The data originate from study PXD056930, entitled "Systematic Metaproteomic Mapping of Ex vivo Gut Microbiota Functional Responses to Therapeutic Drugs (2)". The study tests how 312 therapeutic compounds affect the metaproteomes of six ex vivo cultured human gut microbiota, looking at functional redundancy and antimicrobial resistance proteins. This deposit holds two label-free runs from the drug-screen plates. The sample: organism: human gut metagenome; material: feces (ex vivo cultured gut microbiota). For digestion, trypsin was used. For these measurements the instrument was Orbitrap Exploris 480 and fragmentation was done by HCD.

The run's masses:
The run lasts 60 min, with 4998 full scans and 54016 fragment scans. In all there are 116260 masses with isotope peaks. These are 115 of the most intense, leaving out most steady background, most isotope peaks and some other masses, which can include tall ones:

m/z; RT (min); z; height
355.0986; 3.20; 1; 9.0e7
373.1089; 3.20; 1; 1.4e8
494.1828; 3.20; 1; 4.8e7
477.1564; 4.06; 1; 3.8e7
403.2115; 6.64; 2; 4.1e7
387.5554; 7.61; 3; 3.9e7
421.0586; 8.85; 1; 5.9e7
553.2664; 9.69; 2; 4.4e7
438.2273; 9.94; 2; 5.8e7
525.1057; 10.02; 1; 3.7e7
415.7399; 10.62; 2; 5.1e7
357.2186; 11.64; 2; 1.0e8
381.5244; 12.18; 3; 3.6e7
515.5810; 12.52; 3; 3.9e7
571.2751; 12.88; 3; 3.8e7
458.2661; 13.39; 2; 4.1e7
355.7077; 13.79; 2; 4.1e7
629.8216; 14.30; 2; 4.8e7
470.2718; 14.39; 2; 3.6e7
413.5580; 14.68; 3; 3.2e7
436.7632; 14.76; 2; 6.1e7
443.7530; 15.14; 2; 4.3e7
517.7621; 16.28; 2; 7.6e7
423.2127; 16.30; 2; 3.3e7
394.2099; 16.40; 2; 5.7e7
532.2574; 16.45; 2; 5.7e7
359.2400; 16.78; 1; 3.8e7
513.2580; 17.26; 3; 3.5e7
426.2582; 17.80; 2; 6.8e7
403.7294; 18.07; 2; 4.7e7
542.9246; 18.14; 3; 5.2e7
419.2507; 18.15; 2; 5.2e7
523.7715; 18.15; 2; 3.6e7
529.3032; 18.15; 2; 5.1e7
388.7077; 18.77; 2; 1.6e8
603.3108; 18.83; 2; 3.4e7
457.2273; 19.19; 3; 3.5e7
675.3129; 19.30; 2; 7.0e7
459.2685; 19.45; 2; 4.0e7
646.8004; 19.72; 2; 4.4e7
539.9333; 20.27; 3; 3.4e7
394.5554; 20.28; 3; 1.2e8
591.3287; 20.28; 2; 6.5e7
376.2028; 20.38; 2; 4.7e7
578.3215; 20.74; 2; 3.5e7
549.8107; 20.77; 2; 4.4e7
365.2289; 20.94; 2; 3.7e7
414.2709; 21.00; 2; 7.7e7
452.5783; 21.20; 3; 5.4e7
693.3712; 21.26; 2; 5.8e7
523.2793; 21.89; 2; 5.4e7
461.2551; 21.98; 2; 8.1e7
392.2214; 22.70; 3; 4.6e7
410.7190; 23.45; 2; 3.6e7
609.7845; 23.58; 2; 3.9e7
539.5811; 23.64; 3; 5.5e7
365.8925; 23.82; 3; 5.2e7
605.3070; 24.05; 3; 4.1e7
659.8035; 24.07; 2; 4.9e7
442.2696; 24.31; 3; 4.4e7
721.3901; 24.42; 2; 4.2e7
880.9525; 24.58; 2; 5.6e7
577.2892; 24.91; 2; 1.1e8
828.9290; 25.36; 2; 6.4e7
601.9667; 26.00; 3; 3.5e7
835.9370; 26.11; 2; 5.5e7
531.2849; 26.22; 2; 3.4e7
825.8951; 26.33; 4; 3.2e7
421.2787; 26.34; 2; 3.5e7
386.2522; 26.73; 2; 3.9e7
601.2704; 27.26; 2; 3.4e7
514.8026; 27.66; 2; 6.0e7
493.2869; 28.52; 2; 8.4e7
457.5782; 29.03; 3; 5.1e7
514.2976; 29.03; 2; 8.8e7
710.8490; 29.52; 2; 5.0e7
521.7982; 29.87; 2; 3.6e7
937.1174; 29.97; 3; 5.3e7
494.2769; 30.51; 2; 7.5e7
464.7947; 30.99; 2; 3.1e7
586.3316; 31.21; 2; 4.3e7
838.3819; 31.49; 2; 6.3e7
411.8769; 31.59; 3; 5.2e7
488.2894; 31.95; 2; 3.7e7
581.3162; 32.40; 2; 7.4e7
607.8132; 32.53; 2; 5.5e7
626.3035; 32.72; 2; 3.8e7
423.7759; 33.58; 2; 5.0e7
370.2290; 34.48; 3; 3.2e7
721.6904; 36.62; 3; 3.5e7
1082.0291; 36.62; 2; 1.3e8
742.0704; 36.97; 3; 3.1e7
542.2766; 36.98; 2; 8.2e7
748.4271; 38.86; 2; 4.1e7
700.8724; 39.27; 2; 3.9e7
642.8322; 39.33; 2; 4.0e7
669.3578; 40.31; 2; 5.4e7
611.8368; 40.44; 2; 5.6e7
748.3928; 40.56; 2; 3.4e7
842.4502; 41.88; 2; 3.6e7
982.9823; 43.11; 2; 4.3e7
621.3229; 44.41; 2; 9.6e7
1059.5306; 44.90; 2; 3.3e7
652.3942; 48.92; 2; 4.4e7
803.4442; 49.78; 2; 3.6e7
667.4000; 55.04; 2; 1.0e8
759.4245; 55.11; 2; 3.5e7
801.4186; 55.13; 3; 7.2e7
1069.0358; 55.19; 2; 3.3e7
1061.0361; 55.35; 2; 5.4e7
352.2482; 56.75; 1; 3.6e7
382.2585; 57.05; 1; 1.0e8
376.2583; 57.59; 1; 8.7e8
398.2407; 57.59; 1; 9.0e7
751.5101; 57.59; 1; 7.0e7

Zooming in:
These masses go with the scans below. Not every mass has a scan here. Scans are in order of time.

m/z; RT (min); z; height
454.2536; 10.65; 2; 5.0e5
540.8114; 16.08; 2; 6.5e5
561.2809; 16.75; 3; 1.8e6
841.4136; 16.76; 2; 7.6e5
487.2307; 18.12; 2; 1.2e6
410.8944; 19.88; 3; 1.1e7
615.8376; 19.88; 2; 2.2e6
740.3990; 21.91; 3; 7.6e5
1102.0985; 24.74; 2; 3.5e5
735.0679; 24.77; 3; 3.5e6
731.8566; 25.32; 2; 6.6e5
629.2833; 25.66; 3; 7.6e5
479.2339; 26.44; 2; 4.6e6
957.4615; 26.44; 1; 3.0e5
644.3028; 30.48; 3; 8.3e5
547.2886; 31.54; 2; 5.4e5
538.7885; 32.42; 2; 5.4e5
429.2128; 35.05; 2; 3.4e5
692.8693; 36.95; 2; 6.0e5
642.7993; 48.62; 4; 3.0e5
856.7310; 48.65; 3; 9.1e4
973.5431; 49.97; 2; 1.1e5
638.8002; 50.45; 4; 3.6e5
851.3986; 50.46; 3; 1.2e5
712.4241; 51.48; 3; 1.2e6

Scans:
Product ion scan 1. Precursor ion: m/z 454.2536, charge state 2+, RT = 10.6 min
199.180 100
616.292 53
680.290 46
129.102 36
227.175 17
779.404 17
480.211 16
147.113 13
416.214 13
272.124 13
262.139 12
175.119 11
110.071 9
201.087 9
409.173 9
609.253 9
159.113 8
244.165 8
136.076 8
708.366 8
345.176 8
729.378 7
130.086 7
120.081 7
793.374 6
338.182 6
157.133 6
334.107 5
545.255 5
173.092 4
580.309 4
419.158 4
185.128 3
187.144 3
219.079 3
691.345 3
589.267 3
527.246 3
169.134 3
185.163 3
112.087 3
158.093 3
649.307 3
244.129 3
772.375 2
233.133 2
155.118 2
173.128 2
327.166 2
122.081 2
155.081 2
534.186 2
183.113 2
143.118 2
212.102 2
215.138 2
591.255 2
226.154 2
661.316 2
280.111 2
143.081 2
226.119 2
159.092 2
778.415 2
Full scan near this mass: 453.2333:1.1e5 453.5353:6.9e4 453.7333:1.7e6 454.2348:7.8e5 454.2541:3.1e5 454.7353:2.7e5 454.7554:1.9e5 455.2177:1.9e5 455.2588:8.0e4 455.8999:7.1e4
Rank 1: KAQLEYR, probable
Peak identities: 175.12 [y1] | 338.18 [y2] | 580.31 [y4] | 708.37 [y5] | 779.40 [y6] | 158.09 [y1-NH3] | 691.35 [y5-NH3] | 183.11 [b2-NH3] | 112.09 [imm. R-NH3] | 136.08 [imm. Y]

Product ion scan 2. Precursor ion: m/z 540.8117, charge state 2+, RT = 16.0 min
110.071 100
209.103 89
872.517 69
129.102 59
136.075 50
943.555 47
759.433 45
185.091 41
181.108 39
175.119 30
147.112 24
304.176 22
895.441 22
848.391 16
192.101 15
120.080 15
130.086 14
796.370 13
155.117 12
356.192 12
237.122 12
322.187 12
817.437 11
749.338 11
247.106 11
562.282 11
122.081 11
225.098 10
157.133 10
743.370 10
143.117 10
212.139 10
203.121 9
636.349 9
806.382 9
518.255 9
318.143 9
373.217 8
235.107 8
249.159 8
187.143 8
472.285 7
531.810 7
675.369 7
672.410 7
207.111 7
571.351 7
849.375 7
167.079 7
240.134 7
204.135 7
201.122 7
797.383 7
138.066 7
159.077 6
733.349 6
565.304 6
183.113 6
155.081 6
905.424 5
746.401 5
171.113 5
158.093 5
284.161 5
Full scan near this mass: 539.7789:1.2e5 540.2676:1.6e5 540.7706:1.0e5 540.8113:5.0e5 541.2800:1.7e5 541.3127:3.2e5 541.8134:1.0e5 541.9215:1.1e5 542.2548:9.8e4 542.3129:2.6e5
Rank 1: HAISTVVPTR, secure
Peak identities: 175.12 [y1] | 373.22 [y3] | 472.29 [y4] | 571.35 [y5] | 759.43 [y7] | 872.52 [y8] | 943.56 [y9] | 209.10 [b2] | 322.19 [b3] | 158.09 [y1-NH3] | 356.19 [y3-NH3] | 304.18 [b3-H2O] | 181.11 [a2] | 531.81 [prec-H2O++] | 183.11 [int(IS-H2O)] | 201.12 [int(IS)] | 110.07 [imm. H]
Probably mixed in: YTAAITGAEGK, charge 2, m/z 541.28; its peaks: 147.11 [y1] | 204.14 [y2] | 562.28 [y6] | 675.37 [y7] | 746.40 [y8] | 817.44 [y9]

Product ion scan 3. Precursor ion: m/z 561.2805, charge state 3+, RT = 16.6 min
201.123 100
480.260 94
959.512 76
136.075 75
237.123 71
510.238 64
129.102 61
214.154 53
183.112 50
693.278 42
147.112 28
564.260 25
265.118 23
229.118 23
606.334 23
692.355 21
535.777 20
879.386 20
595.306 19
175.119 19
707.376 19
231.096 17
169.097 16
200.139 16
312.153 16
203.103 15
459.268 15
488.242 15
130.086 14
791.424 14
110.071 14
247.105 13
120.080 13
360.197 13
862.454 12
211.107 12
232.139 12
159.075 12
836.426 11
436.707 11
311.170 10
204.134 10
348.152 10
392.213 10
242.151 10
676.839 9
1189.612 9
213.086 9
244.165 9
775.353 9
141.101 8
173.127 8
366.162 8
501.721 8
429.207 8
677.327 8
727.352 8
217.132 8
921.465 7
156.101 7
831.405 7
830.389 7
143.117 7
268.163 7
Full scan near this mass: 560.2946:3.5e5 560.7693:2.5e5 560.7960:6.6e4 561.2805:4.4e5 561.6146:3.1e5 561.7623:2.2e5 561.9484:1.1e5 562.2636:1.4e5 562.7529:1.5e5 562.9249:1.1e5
Rank 1: EVTYTEPAVKGDTSGK, secure
Peak identities: 147.11 [y1] | 204.13 [y2] | 392.21 [y4] | 564.26 [y6] | 692.36 [y7] | 791.42 [y8] | 862.45 [y9] | 959.51 [y10] | 480.26 [y10++] | 1189.61 [y12] | 595.31 [y12++] | 676.84 [y13++] | 229.12 [b2] | 129.10 [y1-H2O] | 130.09 [y1-NH3] | 535.78 [y11-H2O++] | 211.11 [b2-H2O] | 312.15 [b3-H2O] | 201.12 [a2] | 141.10 [int(PA-CO)] | 169.10 [int(PA)] | 203.10 [int(TE-CO)] | 213.09 [int(TE-H2O)] | 231.10 [int(TE)] | 237.12 [int(TY-CO)] | 247.11 [int(TY-H2O)] | 265.12 [int(TY)] | 268.16 [int(PAV)] | 348.15 [int(TYT-H2O)] | 366.16 [int(TYT)] | 136.08 [imm. Y]

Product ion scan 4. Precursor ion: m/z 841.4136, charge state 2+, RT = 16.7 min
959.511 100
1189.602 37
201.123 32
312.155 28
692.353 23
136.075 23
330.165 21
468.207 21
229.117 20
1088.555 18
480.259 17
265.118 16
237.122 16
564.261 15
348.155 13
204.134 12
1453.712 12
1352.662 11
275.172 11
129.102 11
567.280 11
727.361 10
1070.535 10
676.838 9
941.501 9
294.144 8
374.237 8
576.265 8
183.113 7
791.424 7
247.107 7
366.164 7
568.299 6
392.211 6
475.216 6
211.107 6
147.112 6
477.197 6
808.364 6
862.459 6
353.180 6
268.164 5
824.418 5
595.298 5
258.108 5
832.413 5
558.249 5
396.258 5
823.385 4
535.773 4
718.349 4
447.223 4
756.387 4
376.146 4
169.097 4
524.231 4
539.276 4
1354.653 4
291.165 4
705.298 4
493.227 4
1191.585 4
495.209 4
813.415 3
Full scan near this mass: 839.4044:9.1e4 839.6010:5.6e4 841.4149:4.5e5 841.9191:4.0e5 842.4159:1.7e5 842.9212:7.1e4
Same neutral mass as scan 3, at another charge and at about the same time. Recurring here: that scan's y6, y7, y8, y9, y10, y10++, y12 and y13++.
Rank 1: EVTYTEPAVKGDTSGK, secure
Peak identities: 147.11 [y1] | 204.13 [y2] | 291.17 [y3] | 392.21 [y4] | 564.26 [y6] | 692.35 [y7] | 791.42 [y8] | 862.46 [y9] | 959.51 [y10] | 480.26 [y10++] | 1088.56 [y11] | 1189.60 [y12] | 1352.66 [y13] | 676.84 [y13++] | 1453.71 [y14] | 727.36 [y14++] | 229.12 [b2] | 330.17 [b3] | 493.23 [b4] | 129.10 [y1-H2O] | 941.50 [y10-H2O] | 1070.54 [y11-H2O] | 535.77 [y11-H2O++] | 718.35 [y14-H2O++] | 211.11 [b2-H2O] | 312.16 [b3-H2O] | 475.22 [b4-H2O] | 576.27 [b5-H2O] | 201.12 [a2] | 832.41 [prec-H2O++] | 169.10 [int(PA)] | 237.12 [int(TY-CO)] | 247.11 [int(TY-H2O)] | 265.12 [int(TY)] | 268.16 [int(PAV)] | 348.16 [int(TYT-H2O)] | 366.16 [int(TYT)] | 396.26 [int(PAVK)] | 495.21 [int(TYTE)] | 136.08 [imm. Y]

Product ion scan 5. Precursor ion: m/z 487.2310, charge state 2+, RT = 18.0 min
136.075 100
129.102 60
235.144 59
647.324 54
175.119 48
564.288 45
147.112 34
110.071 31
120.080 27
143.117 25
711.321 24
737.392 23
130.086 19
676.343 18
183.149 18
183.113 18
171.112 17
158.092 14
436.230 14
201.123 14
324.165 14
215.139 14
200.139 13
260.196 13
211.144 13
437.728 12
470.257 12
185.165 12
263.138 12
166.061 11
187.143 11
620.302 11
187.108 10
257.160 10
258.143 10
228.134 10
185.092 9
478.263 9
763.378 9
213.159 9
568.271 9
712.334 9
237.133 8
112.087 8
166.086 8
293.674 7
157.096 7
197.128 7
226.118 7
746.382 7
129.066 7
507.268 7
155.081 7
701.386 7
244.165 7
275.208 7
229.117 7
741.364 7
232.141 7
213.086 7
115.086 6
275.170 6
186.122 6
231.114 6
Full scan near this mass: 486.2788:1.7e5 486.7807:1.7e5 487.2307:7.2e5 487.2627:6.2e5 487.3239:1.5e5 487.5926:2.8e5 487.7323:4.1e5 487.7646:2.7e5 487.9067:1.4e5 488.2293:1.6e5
Rank 1: YVM[Oxidation]GAGFGR, secure
Peak identities: 175.12 [y1] | 232.14 [y2] | 436.23 [y4] | 507.27 [y5] | 564.29 [y6] | 711.32 [y7] | 263.14 [b2] | 158.09 [y1-NH3] | 647.32 [y7-CH4SO] | 235.14 [a2] | 112.09 [imm. R-NH3] | 120.08 [imm. F] | 136.08 [imm. Y]

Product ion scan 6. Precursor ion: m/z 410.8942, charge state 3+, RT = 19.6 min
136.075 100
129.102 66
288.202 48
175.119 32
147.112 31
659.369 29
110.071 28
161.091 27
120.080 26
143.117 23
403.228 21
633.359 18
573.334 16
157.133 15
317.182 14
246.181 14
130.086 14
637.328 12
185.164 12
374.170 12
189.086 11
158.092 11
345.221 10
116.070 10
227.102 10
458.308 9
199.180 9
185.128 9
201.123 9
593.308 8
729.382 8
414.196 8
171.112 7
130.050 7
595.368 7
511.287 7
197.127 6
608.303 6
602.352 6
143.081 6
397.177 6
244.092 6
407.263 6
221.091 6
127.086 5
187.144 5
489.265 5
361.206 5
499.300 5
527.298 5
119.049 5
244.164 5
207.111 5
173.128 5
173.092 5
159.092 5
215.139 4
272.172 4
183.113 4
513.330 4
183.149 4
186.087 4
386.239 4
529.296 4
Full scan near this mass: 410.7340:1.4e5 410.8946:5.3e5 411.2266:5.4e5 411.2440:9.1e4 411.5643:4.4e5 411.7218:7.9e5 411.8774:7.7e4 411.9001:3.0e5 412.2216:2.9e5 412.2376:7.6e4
Rank 1: KVAETEGIDIR, secure
Peak identities: 175.12 [y1] | 288.20 [y2] | 403.23 [y3] | 573.33 [y5] | 529.30 [b5] | 158.09 [y1-NH3] | 511.29 [b5-H2O]

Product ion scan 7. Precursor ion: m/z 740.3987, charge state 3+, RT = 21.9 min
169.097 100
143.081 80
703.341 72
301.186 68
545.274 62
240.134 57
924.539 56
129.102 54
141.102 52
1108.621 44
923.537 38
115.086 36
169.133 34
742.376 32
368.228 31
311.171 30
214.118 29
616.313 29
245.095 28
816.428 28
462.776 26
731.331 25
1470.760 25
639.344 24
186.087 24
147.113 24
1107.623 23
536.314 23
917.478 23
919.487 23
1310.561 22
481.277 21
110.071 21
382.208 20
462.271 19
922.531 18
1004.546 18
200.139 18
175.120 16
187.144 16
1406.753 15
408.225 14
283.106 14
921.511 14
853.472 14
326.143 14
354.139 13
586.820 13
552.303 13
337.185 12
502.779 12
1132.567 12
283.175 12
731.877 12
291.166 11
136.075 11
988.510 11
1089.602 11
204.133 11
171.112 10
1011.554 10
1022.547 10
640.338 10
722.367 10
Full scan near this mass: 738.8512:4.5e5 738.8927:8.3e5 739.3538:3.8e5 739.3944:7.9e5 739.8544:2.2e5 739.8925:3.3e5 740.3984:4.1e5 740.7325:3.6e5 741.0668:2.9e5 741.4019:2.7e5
Rank 1: AAAPAPAAKPVAAGSATISAPM[Oxidation]PGK, secure
Peak identities: 147.11 [y1] | 204.13 [y2] | 301.19 [y3] | 545.27 [y5] | 616.31 [y6] | 703.34 [y7] | 816.43 [y8] | 917.48 [y9] | 988.51 [y10] | 1132.57 [y12] | 1470.76 [y16] | 919.49 [y20++] | 143.08 [b2] | 214.12 [b3] | 311.17 [b4] | 382.21 [b5] | 129.10 [y1-H2O] | 283.18 [y3-H2O] | 481.28 [y5-CH4SO] | 639.34 [y7-CH4SO] | 853.47 [y9-CH4SO] | 1406.75 [y16-CH4SO] | 115.09 [a2] | 240.13 [int(AAP)] | 337.19 [int(APAP)] | 368.23 [int(PAAK)] | 408.23 [int(PAPAA)] | 536.31 [int(PAPAAK)]

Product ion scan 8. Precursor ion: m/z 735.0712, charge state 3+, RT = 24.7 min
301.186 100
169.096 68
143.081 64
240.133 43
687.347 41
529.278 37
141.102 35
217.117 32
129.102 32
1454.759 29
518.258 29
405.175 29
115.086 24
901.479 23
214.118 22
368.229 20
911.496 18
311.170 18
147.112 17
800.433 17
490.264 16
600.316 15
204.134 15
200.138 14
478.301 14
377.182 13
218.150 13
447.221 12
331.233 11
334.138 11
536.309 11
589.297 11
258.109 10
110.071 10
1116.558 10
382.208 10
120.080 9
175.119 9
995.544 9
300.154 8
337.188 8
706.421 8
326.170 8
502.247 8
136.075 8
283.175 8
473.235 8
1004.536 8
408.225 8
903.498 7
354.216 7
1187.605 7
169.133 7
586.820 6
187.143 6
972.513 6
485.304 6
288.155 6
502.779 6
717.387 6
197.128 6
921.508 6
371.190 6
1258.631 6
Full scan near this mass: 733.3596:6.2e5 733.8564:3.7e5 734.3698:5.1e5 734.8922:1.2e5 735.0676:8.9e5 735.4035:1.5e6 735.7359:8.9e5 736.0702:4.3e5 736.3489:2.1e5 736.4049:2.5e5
Relative to scan 7, this peptide measures about 15.98 Da lighter. Shared peaks include scan 7's b2, b3, b4, b5, y1, y2 and y3. Shifted by that mass: that scan's y5 to 529.28, y6 to 600.32, y7 to 687.35, y8 to 800.43, y9 to 901.48.
Rank 1: AAAPAPAAKPVAAGSATISAPMPGK, secure
Peak identities: 147.11 [y1] | 204.13 [y2] | 301.19 [y3] | 529.28 [y5] | 600.32 [y6] | 687.35 [y7] | 800.43 [y8] | 901.48 [y9] | 972.51 [y10] | 1116.56 [y12] | 1187.61 [y13] | 1258.63 [y14] | 1454.76 [y16] | 911.50 [y20++] | 995.54 [y22++] | 143.08 [b2] | 214.12 [b3] | 311.17 [b4] | 382.21 [b5] | 129.10 [y1-H2O] | 283.18 [y3-H2O] | 115.09 [a2] | 141.10 [int(AP-CO)] | 169.10 [int(AP)] | 169.13 [int(PV-CO)] | 197.13 [int(PV)] | 200.14 [int(AK)] | 240.13 [int(AAP)] | 337.19 [int(APAP)] | 368.23 [int(PAAK)] | 408.23 [int(PAPAA)]

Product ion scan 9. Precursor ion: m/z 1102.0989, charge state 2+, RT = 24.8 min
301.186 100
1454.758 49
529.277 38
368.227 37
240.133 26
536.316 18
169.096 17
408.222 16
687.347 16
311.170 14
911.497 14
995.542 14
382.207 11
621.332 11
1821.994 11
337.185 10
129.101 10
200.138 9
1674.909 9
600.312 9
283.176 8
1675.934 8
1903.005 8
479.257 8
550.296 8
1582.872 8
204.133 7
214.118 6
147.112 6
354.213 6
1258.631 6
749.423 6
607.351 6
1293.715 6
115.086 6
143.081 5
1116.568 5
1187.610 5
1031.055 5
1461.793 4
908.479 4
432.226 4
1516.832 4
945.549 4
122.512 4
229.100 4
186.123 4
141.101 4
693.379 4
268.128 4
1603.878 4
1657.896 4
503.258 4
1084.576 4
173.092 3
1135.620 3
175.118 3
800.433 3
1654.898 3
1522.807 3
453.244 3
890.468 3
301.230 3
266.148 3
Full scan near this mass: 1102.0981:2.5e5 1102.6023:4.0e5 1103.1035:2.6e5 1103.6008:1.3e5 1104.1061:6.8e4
The same neutral mass as scan 8, at another charge and at about the same time. Recurring here: scan 8's y7, y8, y12, y13, y14, y16, y20++ and y22++.
Rank 1: AAAPAPAAKPVAAGSATISAPMPGK, secure
Peak identities: 147.11 [y1] | 204.13 [y2] | 301.19 [y3] | 432.23 [y4] | 529.28 [y5] | 600.31 [y6] | 687.35 [y7] | 800.43 [y8] | 1116.57 [y12] | 1187.61 [y13] | 1258.63 [y14] | 1454.76 [y16] | 1582.87 [y17] | 1821.99 [y20] | 911.50 [y20++] | 995.54 [y22++] | 1031.06 [y23++] | 143.08 [b2] | 214.12 [b3] | 311.17 [b4] | 382.21 [b5] | 479.26 [b6] | 550.30 [b7] | 621.33 [b8] | 749.42 [b9] | 945.55 [b11] | 1516.83 [b18] | 1603.88 [b19] | 1674.91 [b20] | 1903.01 [b22] | 129.10 [y1-H2O] | 283.18 [y3-H2O] | 693.38 [b17-H2O++] | 1657.90 [b20-NH3] | 115.09 [a2] | 186.12 [a3] | 354.21 [a5] | 141.10 [int(AP-CO)] | 169.10 [int(AP)] | 173.09 [int(AT)] | 200.14 [int(AK)] | 229.10 [int(PM)] | 240.13 [int(AAP)] | 266.15 [int(PAP)] | 337.19 [int(APAP)] | 368.23 [int(PAAK)] | 408.22 [int(PAPAA)] | 536.32 [int(PAPAAK)]

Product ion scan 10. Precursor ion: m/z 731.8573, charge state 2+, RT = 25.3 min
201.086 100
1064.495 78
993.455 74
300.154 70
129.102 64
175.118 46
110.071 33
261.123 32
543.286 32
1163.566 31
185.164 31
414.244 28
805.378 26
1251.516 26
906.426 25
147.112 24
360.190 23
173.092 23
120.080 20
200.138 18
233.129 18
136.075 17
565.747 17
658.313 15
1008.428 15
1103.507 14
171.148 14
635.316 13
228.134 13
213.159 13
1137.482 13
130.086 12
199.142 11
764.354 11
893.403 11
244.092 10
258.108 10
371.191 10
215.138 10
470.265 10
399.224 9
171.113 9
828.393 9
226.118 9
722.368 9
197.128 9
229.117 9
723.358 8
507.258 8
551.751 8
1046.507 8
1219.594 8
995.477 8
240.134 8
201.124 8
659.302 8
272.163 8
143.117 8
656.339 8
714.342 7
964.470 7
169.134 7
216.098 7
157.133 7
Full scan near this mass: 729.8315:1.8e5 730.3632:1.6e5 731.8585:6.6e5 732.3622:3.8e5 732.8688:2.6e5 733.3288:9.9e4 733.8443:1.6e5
Rank 1: AEVVASTFDEPAAR, probable
Peak identities: 175.12 [y1] | 414.24 [y4] | 543.29 [y5] | 658.31 [y6] | 805.38 [y7] | 906.43 [y8] | 993.46 [y9] | 1064.50 [y10] | 1163.57 [y11] | 201.09 [b2] | 300.15 [b3] | 399.22 [b4] | 173.09 [a2] | 272.16 [a3] | 143.12 [int(VA-CO)] | 171.11 [int(VA)] | 171.15 [int(VV-CO)] | 199.14 [int(VV)] | 201.12 [int(EV-CO)] | 229.12 [int(EV)] | 240.13 [int(PAA)] | 120.08 [imm. F]

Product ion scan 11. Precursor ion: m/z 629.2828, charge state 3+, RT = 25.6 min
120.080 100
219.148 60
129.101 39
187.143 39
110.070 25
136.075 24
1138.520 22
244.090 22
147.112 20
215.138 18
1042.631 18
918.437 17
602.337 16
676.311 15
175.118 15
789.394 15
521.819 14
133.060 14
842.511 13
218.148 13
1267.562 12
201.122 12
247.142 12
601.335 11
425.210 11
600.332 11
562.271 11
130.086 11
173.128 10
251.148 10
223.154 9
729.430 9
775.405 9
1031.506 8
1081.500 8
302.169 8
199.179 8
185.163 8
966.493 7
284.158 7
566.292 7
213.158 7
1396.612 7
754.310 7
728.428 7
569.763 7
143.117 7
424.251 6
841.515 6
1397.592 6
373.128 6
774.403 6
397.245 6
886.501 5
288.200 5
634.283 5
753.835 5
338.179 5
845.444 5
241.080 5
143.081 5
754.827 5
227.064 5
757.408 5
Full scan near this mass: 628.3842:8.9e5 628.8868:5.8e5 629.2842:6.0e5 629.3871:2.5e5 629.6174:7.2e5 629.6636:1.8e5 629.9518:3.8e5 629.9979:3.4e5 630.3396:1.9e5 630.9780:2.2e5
Rank 1: FVDQEEGYELNHSYR, secure
Peak identities: 175.12 [y1] | 338.18 [y2] | 425.21 [y3] | 562.27 [y4] | 676.31 [y5] | 789.39 [y6] | 918.44 [y7] | 1081.50 [y8] | 1138.52 [y9] | 569.76 [y9++] | 1267.56 [y10] | 634.28 [y10++] | 1396.61 [y11] | 247.14 [b2] | 753.84 [y12-H2O++] | 219.15 [a2] | 244.09 [int(DQ)] | 110.07 [imm. H] | 120.08 [imm. F] | 136.08 [imm. Y]

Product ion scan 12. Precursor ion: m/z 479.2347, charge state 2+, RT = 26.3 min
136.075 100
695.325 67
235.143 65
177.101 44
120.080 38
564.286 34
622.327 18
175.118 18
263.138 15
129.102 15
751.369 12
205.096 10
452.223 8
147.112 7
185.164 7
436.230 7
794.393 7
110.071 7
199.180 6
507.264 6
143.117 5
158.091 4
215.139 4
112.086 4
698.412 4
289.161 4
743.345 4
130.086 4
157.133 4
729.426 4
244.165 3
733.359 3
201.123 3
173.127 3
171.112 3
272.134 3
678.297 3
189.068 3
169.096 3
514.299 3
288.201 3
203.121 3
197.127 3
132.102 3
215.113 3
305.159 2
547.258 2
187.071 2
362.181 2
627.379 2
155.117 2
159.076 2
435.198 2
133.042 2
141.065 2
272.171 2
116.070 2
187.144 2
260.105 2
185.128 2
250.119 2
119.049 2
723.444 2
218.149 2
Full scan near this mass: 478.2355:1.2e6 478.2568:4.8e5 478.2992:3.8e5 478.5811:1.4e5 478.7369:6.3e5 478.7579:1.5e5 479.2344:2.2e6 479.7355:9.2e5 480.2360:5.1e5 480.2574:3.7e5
Against scan 5, the neutral mass is about 15.99 Da lighter. Shared peaks include scan 5's b2, y1, y4, y5 and y6. Moved by the same mass: scan 5's y7 to 695.33.
Rank 1: YVMGAGFGR, secure
Peak identities: 175.12 [y1] | 436.23 [y4] | 507.26 [y5] | 564.29 [y6] | 695.33 [y7] | 794.39 [y8] | 263.14 [b2] | 158.09 [y1-NH3] | 215.11 [y2-NH3] | 362.18 [y3-NH3] | 547.26 [y6-NH3] | 678.30 [y7-NH3] | 235.14 [a2] | 177.10 [int(GF-CO)] | 189.07 [int(MG)] | 205.10 [int(GF)] | 260.11 [int(MGA)] | 112.09 [imm. R-NH3] | 120.08 [imm. F] | 136.08 [imm. Y]

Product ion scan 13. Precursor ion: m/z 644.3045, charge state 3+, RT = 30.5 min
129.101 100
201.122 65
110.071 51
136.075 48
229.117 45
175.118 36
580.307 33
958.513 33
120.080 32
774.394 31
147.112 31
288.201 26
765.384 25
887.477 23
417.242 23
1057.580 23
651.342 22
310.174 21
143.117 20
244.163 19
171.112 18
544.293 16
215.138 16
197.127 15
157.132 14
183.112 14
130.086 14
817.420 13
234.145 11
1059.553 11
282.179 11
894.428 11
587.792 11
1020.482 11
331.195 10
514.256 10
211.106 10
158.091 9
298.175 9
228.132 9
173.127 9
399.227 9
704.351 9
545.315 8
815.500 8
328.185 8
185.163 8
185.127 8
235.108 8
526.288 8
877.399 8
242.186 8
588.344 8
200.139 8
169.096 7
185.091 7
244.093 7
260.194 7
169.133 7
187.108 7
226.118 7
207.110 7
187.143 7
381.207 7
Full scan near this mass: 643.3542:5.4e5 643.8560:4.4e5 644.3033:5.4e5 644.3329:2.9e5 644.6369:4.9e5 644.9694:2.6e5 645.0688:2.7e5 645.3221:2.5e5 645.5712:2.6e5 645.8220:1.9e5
Rank 1: LKSFMNN[Deamidated]GGSENAYEIR, favoured / LKSFMN[Deamidated]NGGSENAYEIR, outside chance
Peak identities for the leading candidate: 175.12 [y1] | 288.20 [y2] | 417.24 [y3] | 580.31 [y4] | 651.34 [y5] | 765.38 [y6] | 894.43 [y7] | 242.19 [b2] | 158.09 [y1-NH3] | 877.40 [y7-NH3] | 120.08 [imm. F] | 136.08 [imm. Y]

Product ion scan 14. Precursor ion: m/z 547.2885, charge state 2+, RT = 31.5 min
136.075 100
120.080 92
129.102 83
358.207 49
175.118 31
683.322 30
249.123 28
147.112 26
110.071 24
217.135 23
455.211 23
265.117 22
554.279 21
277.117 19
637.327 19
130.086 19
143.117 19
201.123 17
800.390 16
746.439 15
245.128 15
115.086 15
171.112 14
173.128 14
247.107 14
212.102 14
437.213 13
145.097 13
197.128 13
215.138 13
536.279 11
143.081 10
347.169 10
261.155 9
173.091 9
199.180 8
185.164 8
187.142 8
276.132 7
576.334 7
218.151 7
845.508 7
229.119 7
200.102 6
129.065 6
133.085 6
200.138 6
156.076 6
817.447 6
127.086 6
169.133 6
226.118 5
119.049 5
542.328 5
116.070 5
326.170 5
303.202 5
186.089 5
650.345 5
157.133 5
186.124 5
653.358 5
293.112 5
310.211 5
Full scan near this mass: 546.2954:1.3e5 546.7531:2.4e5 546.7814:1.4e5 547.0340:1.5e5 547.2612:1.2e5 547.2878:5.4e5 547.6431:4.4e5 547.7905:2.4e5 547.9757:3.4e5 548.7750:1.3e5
Rank 1: FEFQAIPNK, secure
Peak identities: 147.11 [y1] | 261.16 [y2] | 358.21 [y3] | 542.33 [y5] | 817.45 [y7] | 277.12 [b2] | 129.10 [y1-H2O] | 130.09 [y1-NH3] | 653.36 [y6-NH3] | 249.12 [a2] | 347.17 [int(FQA)] | 120.08 [imm. F]

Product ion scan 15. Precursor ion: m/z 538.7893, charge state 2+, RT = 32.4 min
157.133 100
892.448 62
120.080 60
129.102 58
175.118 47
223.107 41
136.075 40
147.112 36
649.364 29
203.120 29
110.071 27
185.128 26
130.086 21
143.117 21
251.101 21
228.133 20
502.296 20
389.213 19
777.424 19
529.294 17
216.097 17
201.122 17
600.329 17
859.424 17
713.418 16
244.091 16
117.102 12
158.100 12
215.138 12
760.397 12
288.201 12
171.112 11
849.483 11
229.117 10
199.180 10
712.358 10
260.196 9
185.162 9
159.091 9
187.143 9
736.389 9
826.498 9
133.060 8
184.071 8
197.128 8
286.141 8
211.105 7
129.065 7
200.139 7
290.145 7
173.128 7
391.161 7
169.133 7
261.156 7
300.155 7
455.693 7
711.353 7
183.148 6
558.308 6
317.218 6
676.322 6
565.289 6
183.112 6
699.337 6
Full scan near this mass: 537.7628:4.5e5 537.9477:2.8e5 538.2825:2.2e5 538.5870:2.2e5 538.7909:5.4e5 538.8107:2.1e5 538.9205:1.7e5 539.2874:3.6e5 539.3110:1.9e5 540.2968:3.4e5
Rank 1: AIDQFIVDR, secure
Peak identities: 175.12 [y1] | 290.15 [y2] | 389.21 [y3] | 502.30 [y4] | 649.36 [y5] | 777.42 [y6] | 892.45 [y7] | 185.13 [b2] | 300.16 [b3] | 760.40 [y6-NH3] | 157.13 [a2] | 391.16 [int(DQF)] | 120.08 [imm. F]

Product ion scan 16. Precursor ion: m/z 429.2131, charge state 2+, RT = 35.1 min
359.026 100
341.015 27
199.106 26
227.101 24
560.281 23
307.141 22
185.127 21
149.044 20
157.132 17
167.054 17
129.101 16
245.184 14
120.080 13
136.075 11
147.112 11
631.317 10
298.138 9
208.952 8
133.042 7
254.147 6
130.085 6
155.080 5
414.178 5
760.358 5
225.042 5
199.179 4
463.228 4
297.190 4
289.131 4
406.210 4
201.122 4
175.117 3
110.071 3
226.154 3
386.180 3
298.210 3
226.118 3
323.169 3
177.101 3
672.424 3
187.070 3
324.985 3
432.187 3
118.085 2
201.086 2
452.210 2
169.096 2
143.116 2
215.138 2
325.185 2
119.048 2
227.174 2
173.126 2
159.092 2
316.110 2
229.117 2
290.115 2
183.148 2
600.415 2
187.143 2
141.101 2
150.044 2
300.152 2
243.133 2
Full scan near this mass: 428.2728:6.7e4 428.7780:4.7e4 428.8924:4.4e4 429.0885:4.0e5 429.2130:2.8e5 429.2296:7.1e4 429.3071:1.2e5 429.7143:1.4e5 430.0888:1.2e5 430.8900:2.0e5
Rank 1: PEAPGVC[Carbamidomethyl]K, secure
Peak identities: 147.11 [y1] | 307.14 [y2] | 406.21 [y3] | 463.23 [y4] | 560.28 [y5] | 631.32 [y6] | 760.36 [y7] | 227.10 [b2] | 298.14 [b3] | 452.21 [b5] | 129.10 [y1-H2O] | 130.09 [y1-NH3] | 289.13 [y2-H2O] | 290.12 [y2-NH3] | 199.11 [a2] | 226.12 [int(APG)] | 254.15 [int(PGV)] | 325.19 [int(APGV)] | 414.18 [int(PGVC[Carbamidomethyl])] | 133.04 [imm. C(cam)]

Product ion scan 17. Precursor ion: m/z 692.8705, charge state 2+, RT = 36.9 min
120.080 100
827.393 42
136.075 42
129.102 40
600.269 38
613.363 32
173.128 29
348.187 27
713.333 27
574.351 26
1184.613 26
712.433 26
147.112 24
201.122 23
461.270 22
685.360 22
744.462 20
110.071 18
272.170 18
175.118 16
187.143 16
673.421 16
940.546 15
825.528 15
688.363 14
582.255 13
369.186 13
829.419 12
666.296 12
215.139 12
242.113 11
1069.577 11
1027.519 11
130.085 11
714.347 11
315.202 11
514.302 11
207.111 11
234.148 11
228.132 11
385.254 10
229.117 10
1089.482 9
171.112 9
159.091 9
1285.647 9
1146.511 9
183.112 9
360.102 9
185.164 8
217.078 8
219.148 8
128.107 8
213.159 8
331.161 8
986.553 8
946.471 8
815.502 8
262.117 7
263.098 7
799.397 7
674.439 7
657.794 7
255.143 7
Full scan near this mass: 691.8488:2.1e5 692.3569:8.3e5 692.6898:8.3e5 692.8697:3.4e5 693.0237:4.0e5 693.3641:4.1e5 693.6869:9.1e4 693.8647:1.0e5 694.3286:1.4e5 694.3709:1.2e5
Rank 1: VTDEDLVVEIPR, secure
Peak identities: 175.12 [y1] | 272.17 [y2] | 385.25 [y3] | 514.30 [y4] | 613.36 [y5] | 712.43 [y6] | 825.53 [y7] | 940.55 [y8] | 1069.58 [y9] | 1184.61 [y10] | 1285.65 [y11] | 201.12 [b2] | 255.14 [y2-NH3] | 183.11 [b2-H2O] | 173.13 [a2] | 360.10 [int(DED)]
Probably mixed in: RPDGSSINFDGNAAVLLNSK, charge 3, m/z 692.35; its peaks: 147.11 [y1] | 348.19 [y3] | 369.19 [b3] | 461.27 [y4] | 574.35 [y5] | 600.27 [b6] | 673.42 [y6] | 744.46 [y7] | 827.39 [b8] | 986.55 [y10] | 1146.51 [b11]

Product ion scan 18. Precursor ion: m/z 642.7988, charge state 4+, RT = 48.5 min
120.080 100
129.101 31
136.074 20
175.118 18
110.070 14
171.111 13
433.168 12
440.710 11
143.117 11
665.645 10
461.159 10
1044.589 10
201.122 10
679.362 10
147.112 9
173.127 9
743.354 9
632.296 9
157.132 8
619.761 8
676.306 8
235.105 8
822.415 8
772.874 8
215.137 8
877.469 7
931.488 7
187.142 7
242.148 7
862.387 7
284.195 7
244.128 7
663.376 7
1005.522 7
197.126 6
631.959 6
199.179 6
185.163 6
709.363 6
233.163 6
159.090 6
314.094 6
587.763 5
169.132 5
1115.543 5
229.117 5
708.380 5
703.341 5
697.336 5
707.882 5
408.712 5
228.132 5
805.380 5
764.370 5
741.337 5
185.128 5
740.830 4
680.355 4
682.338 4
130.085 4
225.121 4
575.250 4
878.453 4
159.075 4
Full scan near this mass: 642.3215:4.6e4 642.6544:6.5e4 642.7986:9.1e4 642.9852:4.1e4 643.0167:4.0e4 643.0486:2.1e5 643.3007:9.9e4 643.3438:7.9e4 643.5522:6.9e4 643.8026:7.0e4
Rank 1: [Gln->pyro-Glu]-QSDFLTGLDKEIGDADHGLNM[Oxidation]HR, secure
Peak identities: 175.12 [y1] | 743.35 [y6] | 440.71 [y7++] | 619.76 [y11++] | 676.31 [y12++] | 740.83 [y13++] | 862.39 [y15++] | 575.25 [y15+++] | 631.96 [y17+++] | 665.65 [y18+++] | 703.34 [y19+++] | 314.09 [b3] | 461.16 [b4] | 408.71 [y7-CH4SO++] | 587.76 [y11-CH4SO++] | 433.17 [a4] | 110.07 [imm. H] | 120.08 [imm. F] | 632.30 [y17+++ 13C] | 741.34 [y13++ 13C]

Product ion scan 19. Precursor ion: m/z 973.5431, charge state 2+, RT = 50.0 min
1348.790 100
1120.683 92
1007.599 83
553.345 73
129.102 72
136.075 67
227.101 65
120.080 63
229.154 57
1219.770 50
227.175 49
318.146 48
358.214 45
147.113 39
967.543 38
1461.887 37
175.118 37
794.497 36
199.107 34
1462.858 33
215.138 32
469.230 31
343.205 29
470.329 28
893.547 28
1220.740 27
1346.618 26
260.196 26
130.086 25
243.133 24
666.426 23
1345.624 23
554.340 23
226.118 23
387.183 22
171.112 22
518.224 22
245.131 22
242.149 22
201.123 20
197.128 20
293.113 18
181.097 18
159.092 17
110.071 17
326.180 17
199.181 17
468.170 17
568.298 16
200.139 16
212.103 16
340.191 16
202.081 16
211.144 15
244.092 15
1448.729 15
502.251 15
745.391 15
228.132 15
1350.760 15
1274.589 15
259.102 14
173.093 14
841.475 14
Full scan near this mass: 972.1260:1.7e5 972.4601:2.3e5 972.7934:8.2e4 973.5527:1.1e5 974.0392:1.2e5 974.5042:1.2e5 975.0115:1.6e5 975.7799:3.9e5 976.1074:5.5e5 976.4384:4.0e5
Rank 1: GSNPEIEVLNVQLPLPAR, secure
Peak identities: 175.12 [y1] | 343.21 [y3] | 553.35 [y5] | 666.43 [y6] | 794.50 [y7] | 893.55 [y8] | 1007.60 [y9] | 1120.68 [y10] | 1219.77 [y11] | 1348.79 [y12] | 1461.89 [y13] | 259.10 [b3] | 326.18 [y3-NH3] | 468.17 [b5-NH3] | 469.23 [int(PEIE)] | 568.30 [int(PEIEV)]

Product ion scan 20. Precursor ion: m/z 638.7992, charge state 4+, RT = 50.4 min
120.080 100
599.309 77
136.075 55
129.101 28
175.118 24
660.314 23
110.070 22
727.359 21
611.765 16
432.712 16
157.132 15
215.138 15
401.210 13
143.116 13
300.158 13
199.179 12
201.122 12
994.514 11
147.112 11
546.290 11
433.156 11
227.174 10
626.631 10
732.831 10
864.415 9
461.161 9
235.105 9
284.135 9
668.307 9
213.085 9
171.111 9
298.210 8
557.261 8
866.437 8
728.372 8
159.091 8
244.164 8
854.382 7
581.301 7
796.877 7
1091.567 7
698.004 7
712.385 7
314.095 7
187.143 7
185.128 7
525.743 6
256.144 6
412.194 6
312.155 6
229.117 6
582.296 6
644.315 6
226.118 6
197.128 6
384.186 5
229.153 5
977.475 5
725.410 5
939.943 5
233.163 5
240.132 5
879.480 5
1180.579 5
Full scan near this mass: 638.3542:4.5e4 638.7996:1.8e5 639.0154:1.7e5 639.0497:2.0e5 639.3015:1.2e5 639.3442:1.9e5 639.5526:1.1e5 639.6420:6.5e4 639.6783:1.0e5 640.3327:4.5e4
Against scan 18, this peptide measures about 16.00 Da lighter. Recurring here: that scan's b3, b4 and y1. Shifted by that mass, divided by the ion's charge: scan 18's y6 to 727.36, y7++ to 432.71, y11++ to 611.77, y12++ to 668.31, y13++ to 732.83.
Rank 1: [Gln->pyro-Glu]-QSDFLTGLDKEIGDADHGLNMHR, secure
Peak identities: 175.12 [y1] | 557.26 [y4] | 727.36 [y6] | 864.42 [y7] | 432.71 [y7++] | 525.74 [y9++] | 611.77 [y11++] | 668.31 [y12++] | 732.83 [y13++] | 796.88 [y14++] | 854.38 [y15++] | 626.63 [y17+++] | 660.31 [y18+++] | 698.00 [y19+++] | 314.10 [b3] | 461.16 [b4] | 110.07 [imm. H] | 120.08 [imm. F]

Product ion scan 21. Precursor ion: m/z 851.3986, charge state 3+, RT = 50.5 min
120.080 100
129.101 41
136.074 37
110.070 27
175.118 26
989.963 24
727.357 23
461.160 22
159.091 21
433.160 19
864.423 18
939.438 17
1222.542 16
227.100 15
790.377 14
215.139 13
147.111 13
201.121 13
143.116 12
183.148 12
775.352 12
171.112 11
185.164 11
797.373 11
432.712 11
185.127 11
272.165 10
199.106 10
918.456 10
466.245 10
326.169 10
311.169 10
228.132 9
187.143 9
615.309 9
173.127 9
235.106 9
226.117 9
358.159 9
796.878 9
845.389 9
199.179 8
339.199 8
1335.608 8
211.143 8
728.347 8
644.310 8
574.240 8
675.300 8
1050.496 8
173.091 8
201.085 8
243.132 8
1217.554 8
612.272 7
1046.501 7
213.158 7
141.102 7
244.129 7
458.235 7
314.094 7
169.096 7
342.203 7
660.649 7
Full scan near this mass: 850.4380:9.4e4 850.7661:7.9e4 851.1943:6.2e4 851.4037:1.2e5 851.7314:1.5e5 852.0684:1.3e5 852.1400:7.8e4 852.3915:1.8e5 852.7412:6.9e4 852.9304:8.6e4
Same neutral mass as scan 20, in a different charge state and at about the same time. Shared peaks include that scan's b3, b4, y1, y6, y7, y7++ and y14++.
Rank 1: [Gln->pyro-Glu]-QSDFLTGLDKEIGDADHGLNMHR, secure
Peak identities: 175.12 [y1] | 727.36 [y6] | 864.42 [y7] | 432.71 [y7++] | 1050.50 [y9] | 1222.54 [y11] | 1335.61 [y12] | 796.88 [y14++] | 939.44 [y17++] | 989.96 [y18++] | 1046.50 [y19++] | 314.09 [b3] | 461.16 [b4] | 574.24 [b5] | 675.30 [b6] | 845.39 [b8] | 1217.55 [b11] | 143.12 [int(GL-CO)] | 171.11 [int(GL)] | 187.14 [int(LT-CO)] | 215.14 [int(LT)] | 228.13 [int(LN)] | 243.13 [int(EI)] | 244.13 [int(DK)] | 110.07 [imm. H] | 120.08 [imm. F] | 797.37 [y14++ 13C]

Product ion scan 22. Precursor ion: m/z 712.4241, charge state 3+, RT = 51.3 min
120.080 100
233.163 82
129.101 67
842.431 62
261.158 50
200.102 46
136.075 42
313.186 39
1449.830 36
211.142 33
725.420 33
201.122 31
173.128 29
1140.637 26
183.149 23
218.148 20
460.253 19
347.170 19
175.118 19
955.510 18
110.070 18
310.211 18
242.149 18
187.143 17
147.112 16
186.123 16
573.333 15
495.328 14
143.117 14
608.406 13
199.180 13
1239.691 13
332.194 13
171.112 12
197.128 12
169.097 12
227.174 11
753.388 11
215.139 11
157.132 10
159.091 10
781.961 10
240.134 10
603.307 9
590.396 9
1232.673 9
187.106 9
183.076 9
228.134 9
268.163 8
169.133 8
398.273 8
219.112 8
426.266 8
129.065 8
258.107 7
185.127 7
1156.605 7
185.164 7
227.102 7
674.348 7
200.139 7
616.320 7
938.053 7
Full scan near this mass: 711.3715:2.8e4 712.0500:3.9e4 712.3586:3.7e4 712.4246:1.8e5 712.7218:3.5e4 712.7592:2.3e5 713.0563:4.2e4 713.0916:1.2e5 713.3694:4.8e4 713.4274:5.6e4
Rank 1: IFAQLLPLVGKLPAAGEAQKA, secure
Peak identities: 218.15 [y2] | 603.31 [y6] | 674.35 [y7] | 842.43 [y9] | 955.51 [y10] | 1140.64 [y12] | 1239.69 [y13] | 1449.83 [y15] | 725.42 [y15++] | 781.96 [y16++] | 938.05 [y19++] | 261.16 [b2] | 332.19 [b3] | 460.25 [b4] | 573.33 [b5] | 200.14 [y2-H2O] | 201.12 [y2-NH3] | 233.16 [a2] | 129.07 [int(AG)] | 169.10 [int(PA)] | 183.15 [int(LP-CO)] | 186.12 [int(GK)] | 199.18 [int(LL-CO)] | 200.10 [int(AQ)] | 211.14 [int(LP)] | 219.11 [int(FA)] | 227.17 [int(LL)] | 240.13 [int(PAA)] | 242.15 [int(QL)] | 258.11 [int(AGE)] | 310.21 [int(PLV)] | 313.19 [int(AQL)] | 347.17 [int(FAQ)] | 398.27 [int(LVGK)] | 426.27 [int(AQLL)] | 495.33 [int(PLVGK)] | 608.41 [int(PLVGKL)] | 120.08 [imm. F]

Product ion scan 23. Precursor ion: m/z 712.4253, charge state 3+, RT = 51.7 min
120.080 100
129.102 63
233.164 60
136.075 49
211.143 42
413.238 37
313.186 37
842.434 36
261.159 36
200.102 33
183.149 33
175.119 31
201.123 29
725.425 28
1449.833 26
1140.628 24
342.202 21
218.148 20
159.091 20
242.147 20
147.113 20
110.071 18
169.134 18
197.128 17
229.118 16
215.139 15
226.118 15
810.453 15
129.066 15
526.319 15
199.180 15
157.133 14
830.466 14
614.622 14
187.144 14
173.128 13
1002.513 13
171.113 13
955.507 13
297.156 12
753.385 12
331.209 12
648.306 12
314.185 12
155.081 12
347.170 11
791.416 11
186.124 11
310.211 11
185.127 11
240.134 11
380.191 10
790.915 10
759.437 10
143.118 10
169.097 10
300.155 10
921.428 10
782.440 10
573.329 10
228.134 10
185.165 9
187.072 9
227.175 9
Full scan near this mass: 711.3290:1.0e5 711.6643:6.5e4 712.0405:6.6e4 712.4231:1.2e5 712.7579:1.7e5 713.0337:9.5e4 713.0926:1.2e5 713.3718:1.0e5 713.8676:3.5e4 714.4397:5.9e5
The same precursor as scan 22 and at about the same time. Recurring here: scan 22's b2, b5, y2, y9, y10, y12, y15 and y15++.
Rank 1: IFAQLLPLVGKLPAAGEAQKA, probable
Peak identities: 218.15 [y2] | 842.43 [y9] | 955.51 [y10] | 1140.63 [y12] | 1449.83 [y15] | 725.43 [y15++] | 261.16 [b2] | 573.33 [b5] | 201.12 [y2-NH3] | 314.19 [b3-H2O] | 233.16 [a2] | 200.10 [int(AAG)] | 240.13 [int(PAA)] | 297.16 [int(PAAG)] | 310.21 [int(PLV)] | 313.19 [int(AQL)] | 347.17 [int(FAQ)] | 120.08 [imm. F]

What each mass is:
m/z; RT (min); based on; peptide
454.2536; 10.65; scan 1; KAQLEYR
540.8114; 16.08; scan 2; HAISTVVPTR
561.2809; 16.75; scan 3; EVTYTEPAVKGDTSGK
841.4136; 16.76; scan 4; EVTYTEPAVKGDTSGK
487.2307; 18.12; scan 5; YVM[Oxidation]GAGFGR
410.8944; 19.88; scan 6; KVAETEGIDIR
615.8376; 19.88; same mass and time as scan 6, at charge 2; KVAETEGIDIR
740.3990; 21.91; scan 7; AAAPAPAAKPVAAGSATISAPM[Oxidation]PGK
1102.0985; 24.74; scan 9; AAAPAPAAKPVAAGSATISAPMPGK
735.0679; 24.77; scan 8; AAAPAPAAKPVAAGSATISAPMPGK
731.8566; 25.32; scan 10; AEVVASTFDEPAAR
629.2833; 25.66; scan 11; FVDQEEGYELNHSYR
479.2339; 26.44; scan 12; YVMGAGFGR
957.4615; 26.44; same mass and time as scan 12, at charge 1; YVMGAGFGR
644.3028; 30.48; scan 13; LKSFMNN[Deamidated]GGSENAYEIR (uncertain)
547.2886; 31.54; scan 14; FEFQAIPNK
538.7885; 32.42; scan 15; AIDQFIVDR
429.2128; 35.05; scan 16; PEAPGVC[Carbamidomethyl]K
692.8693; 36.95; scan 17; VTDEDLVVEIPR
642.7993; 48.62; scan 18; [Gln->pyro-Glu]-QSDFLTGLDKEIGDADHGLNM[Oxidation]HR
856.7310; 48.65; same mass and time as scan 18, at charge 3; [Gln->pyro-Glu]-QSDFLTGLDKEIGDADHGLNM[Oxidation]HR
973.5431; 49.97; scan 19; GSNPEIEVLNVQLPLPAR
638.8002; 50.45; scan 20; [Gln->pyro-Glu]-QSDFLTGLDKEIGDADHGLNMHR
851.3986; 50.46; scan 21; [Gln->pyro-Glu]-QSDFLTGLDKEIGDADHGLNMHR
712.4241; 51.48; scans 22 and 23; IFAQLLPLVGKLPAAGEAQKA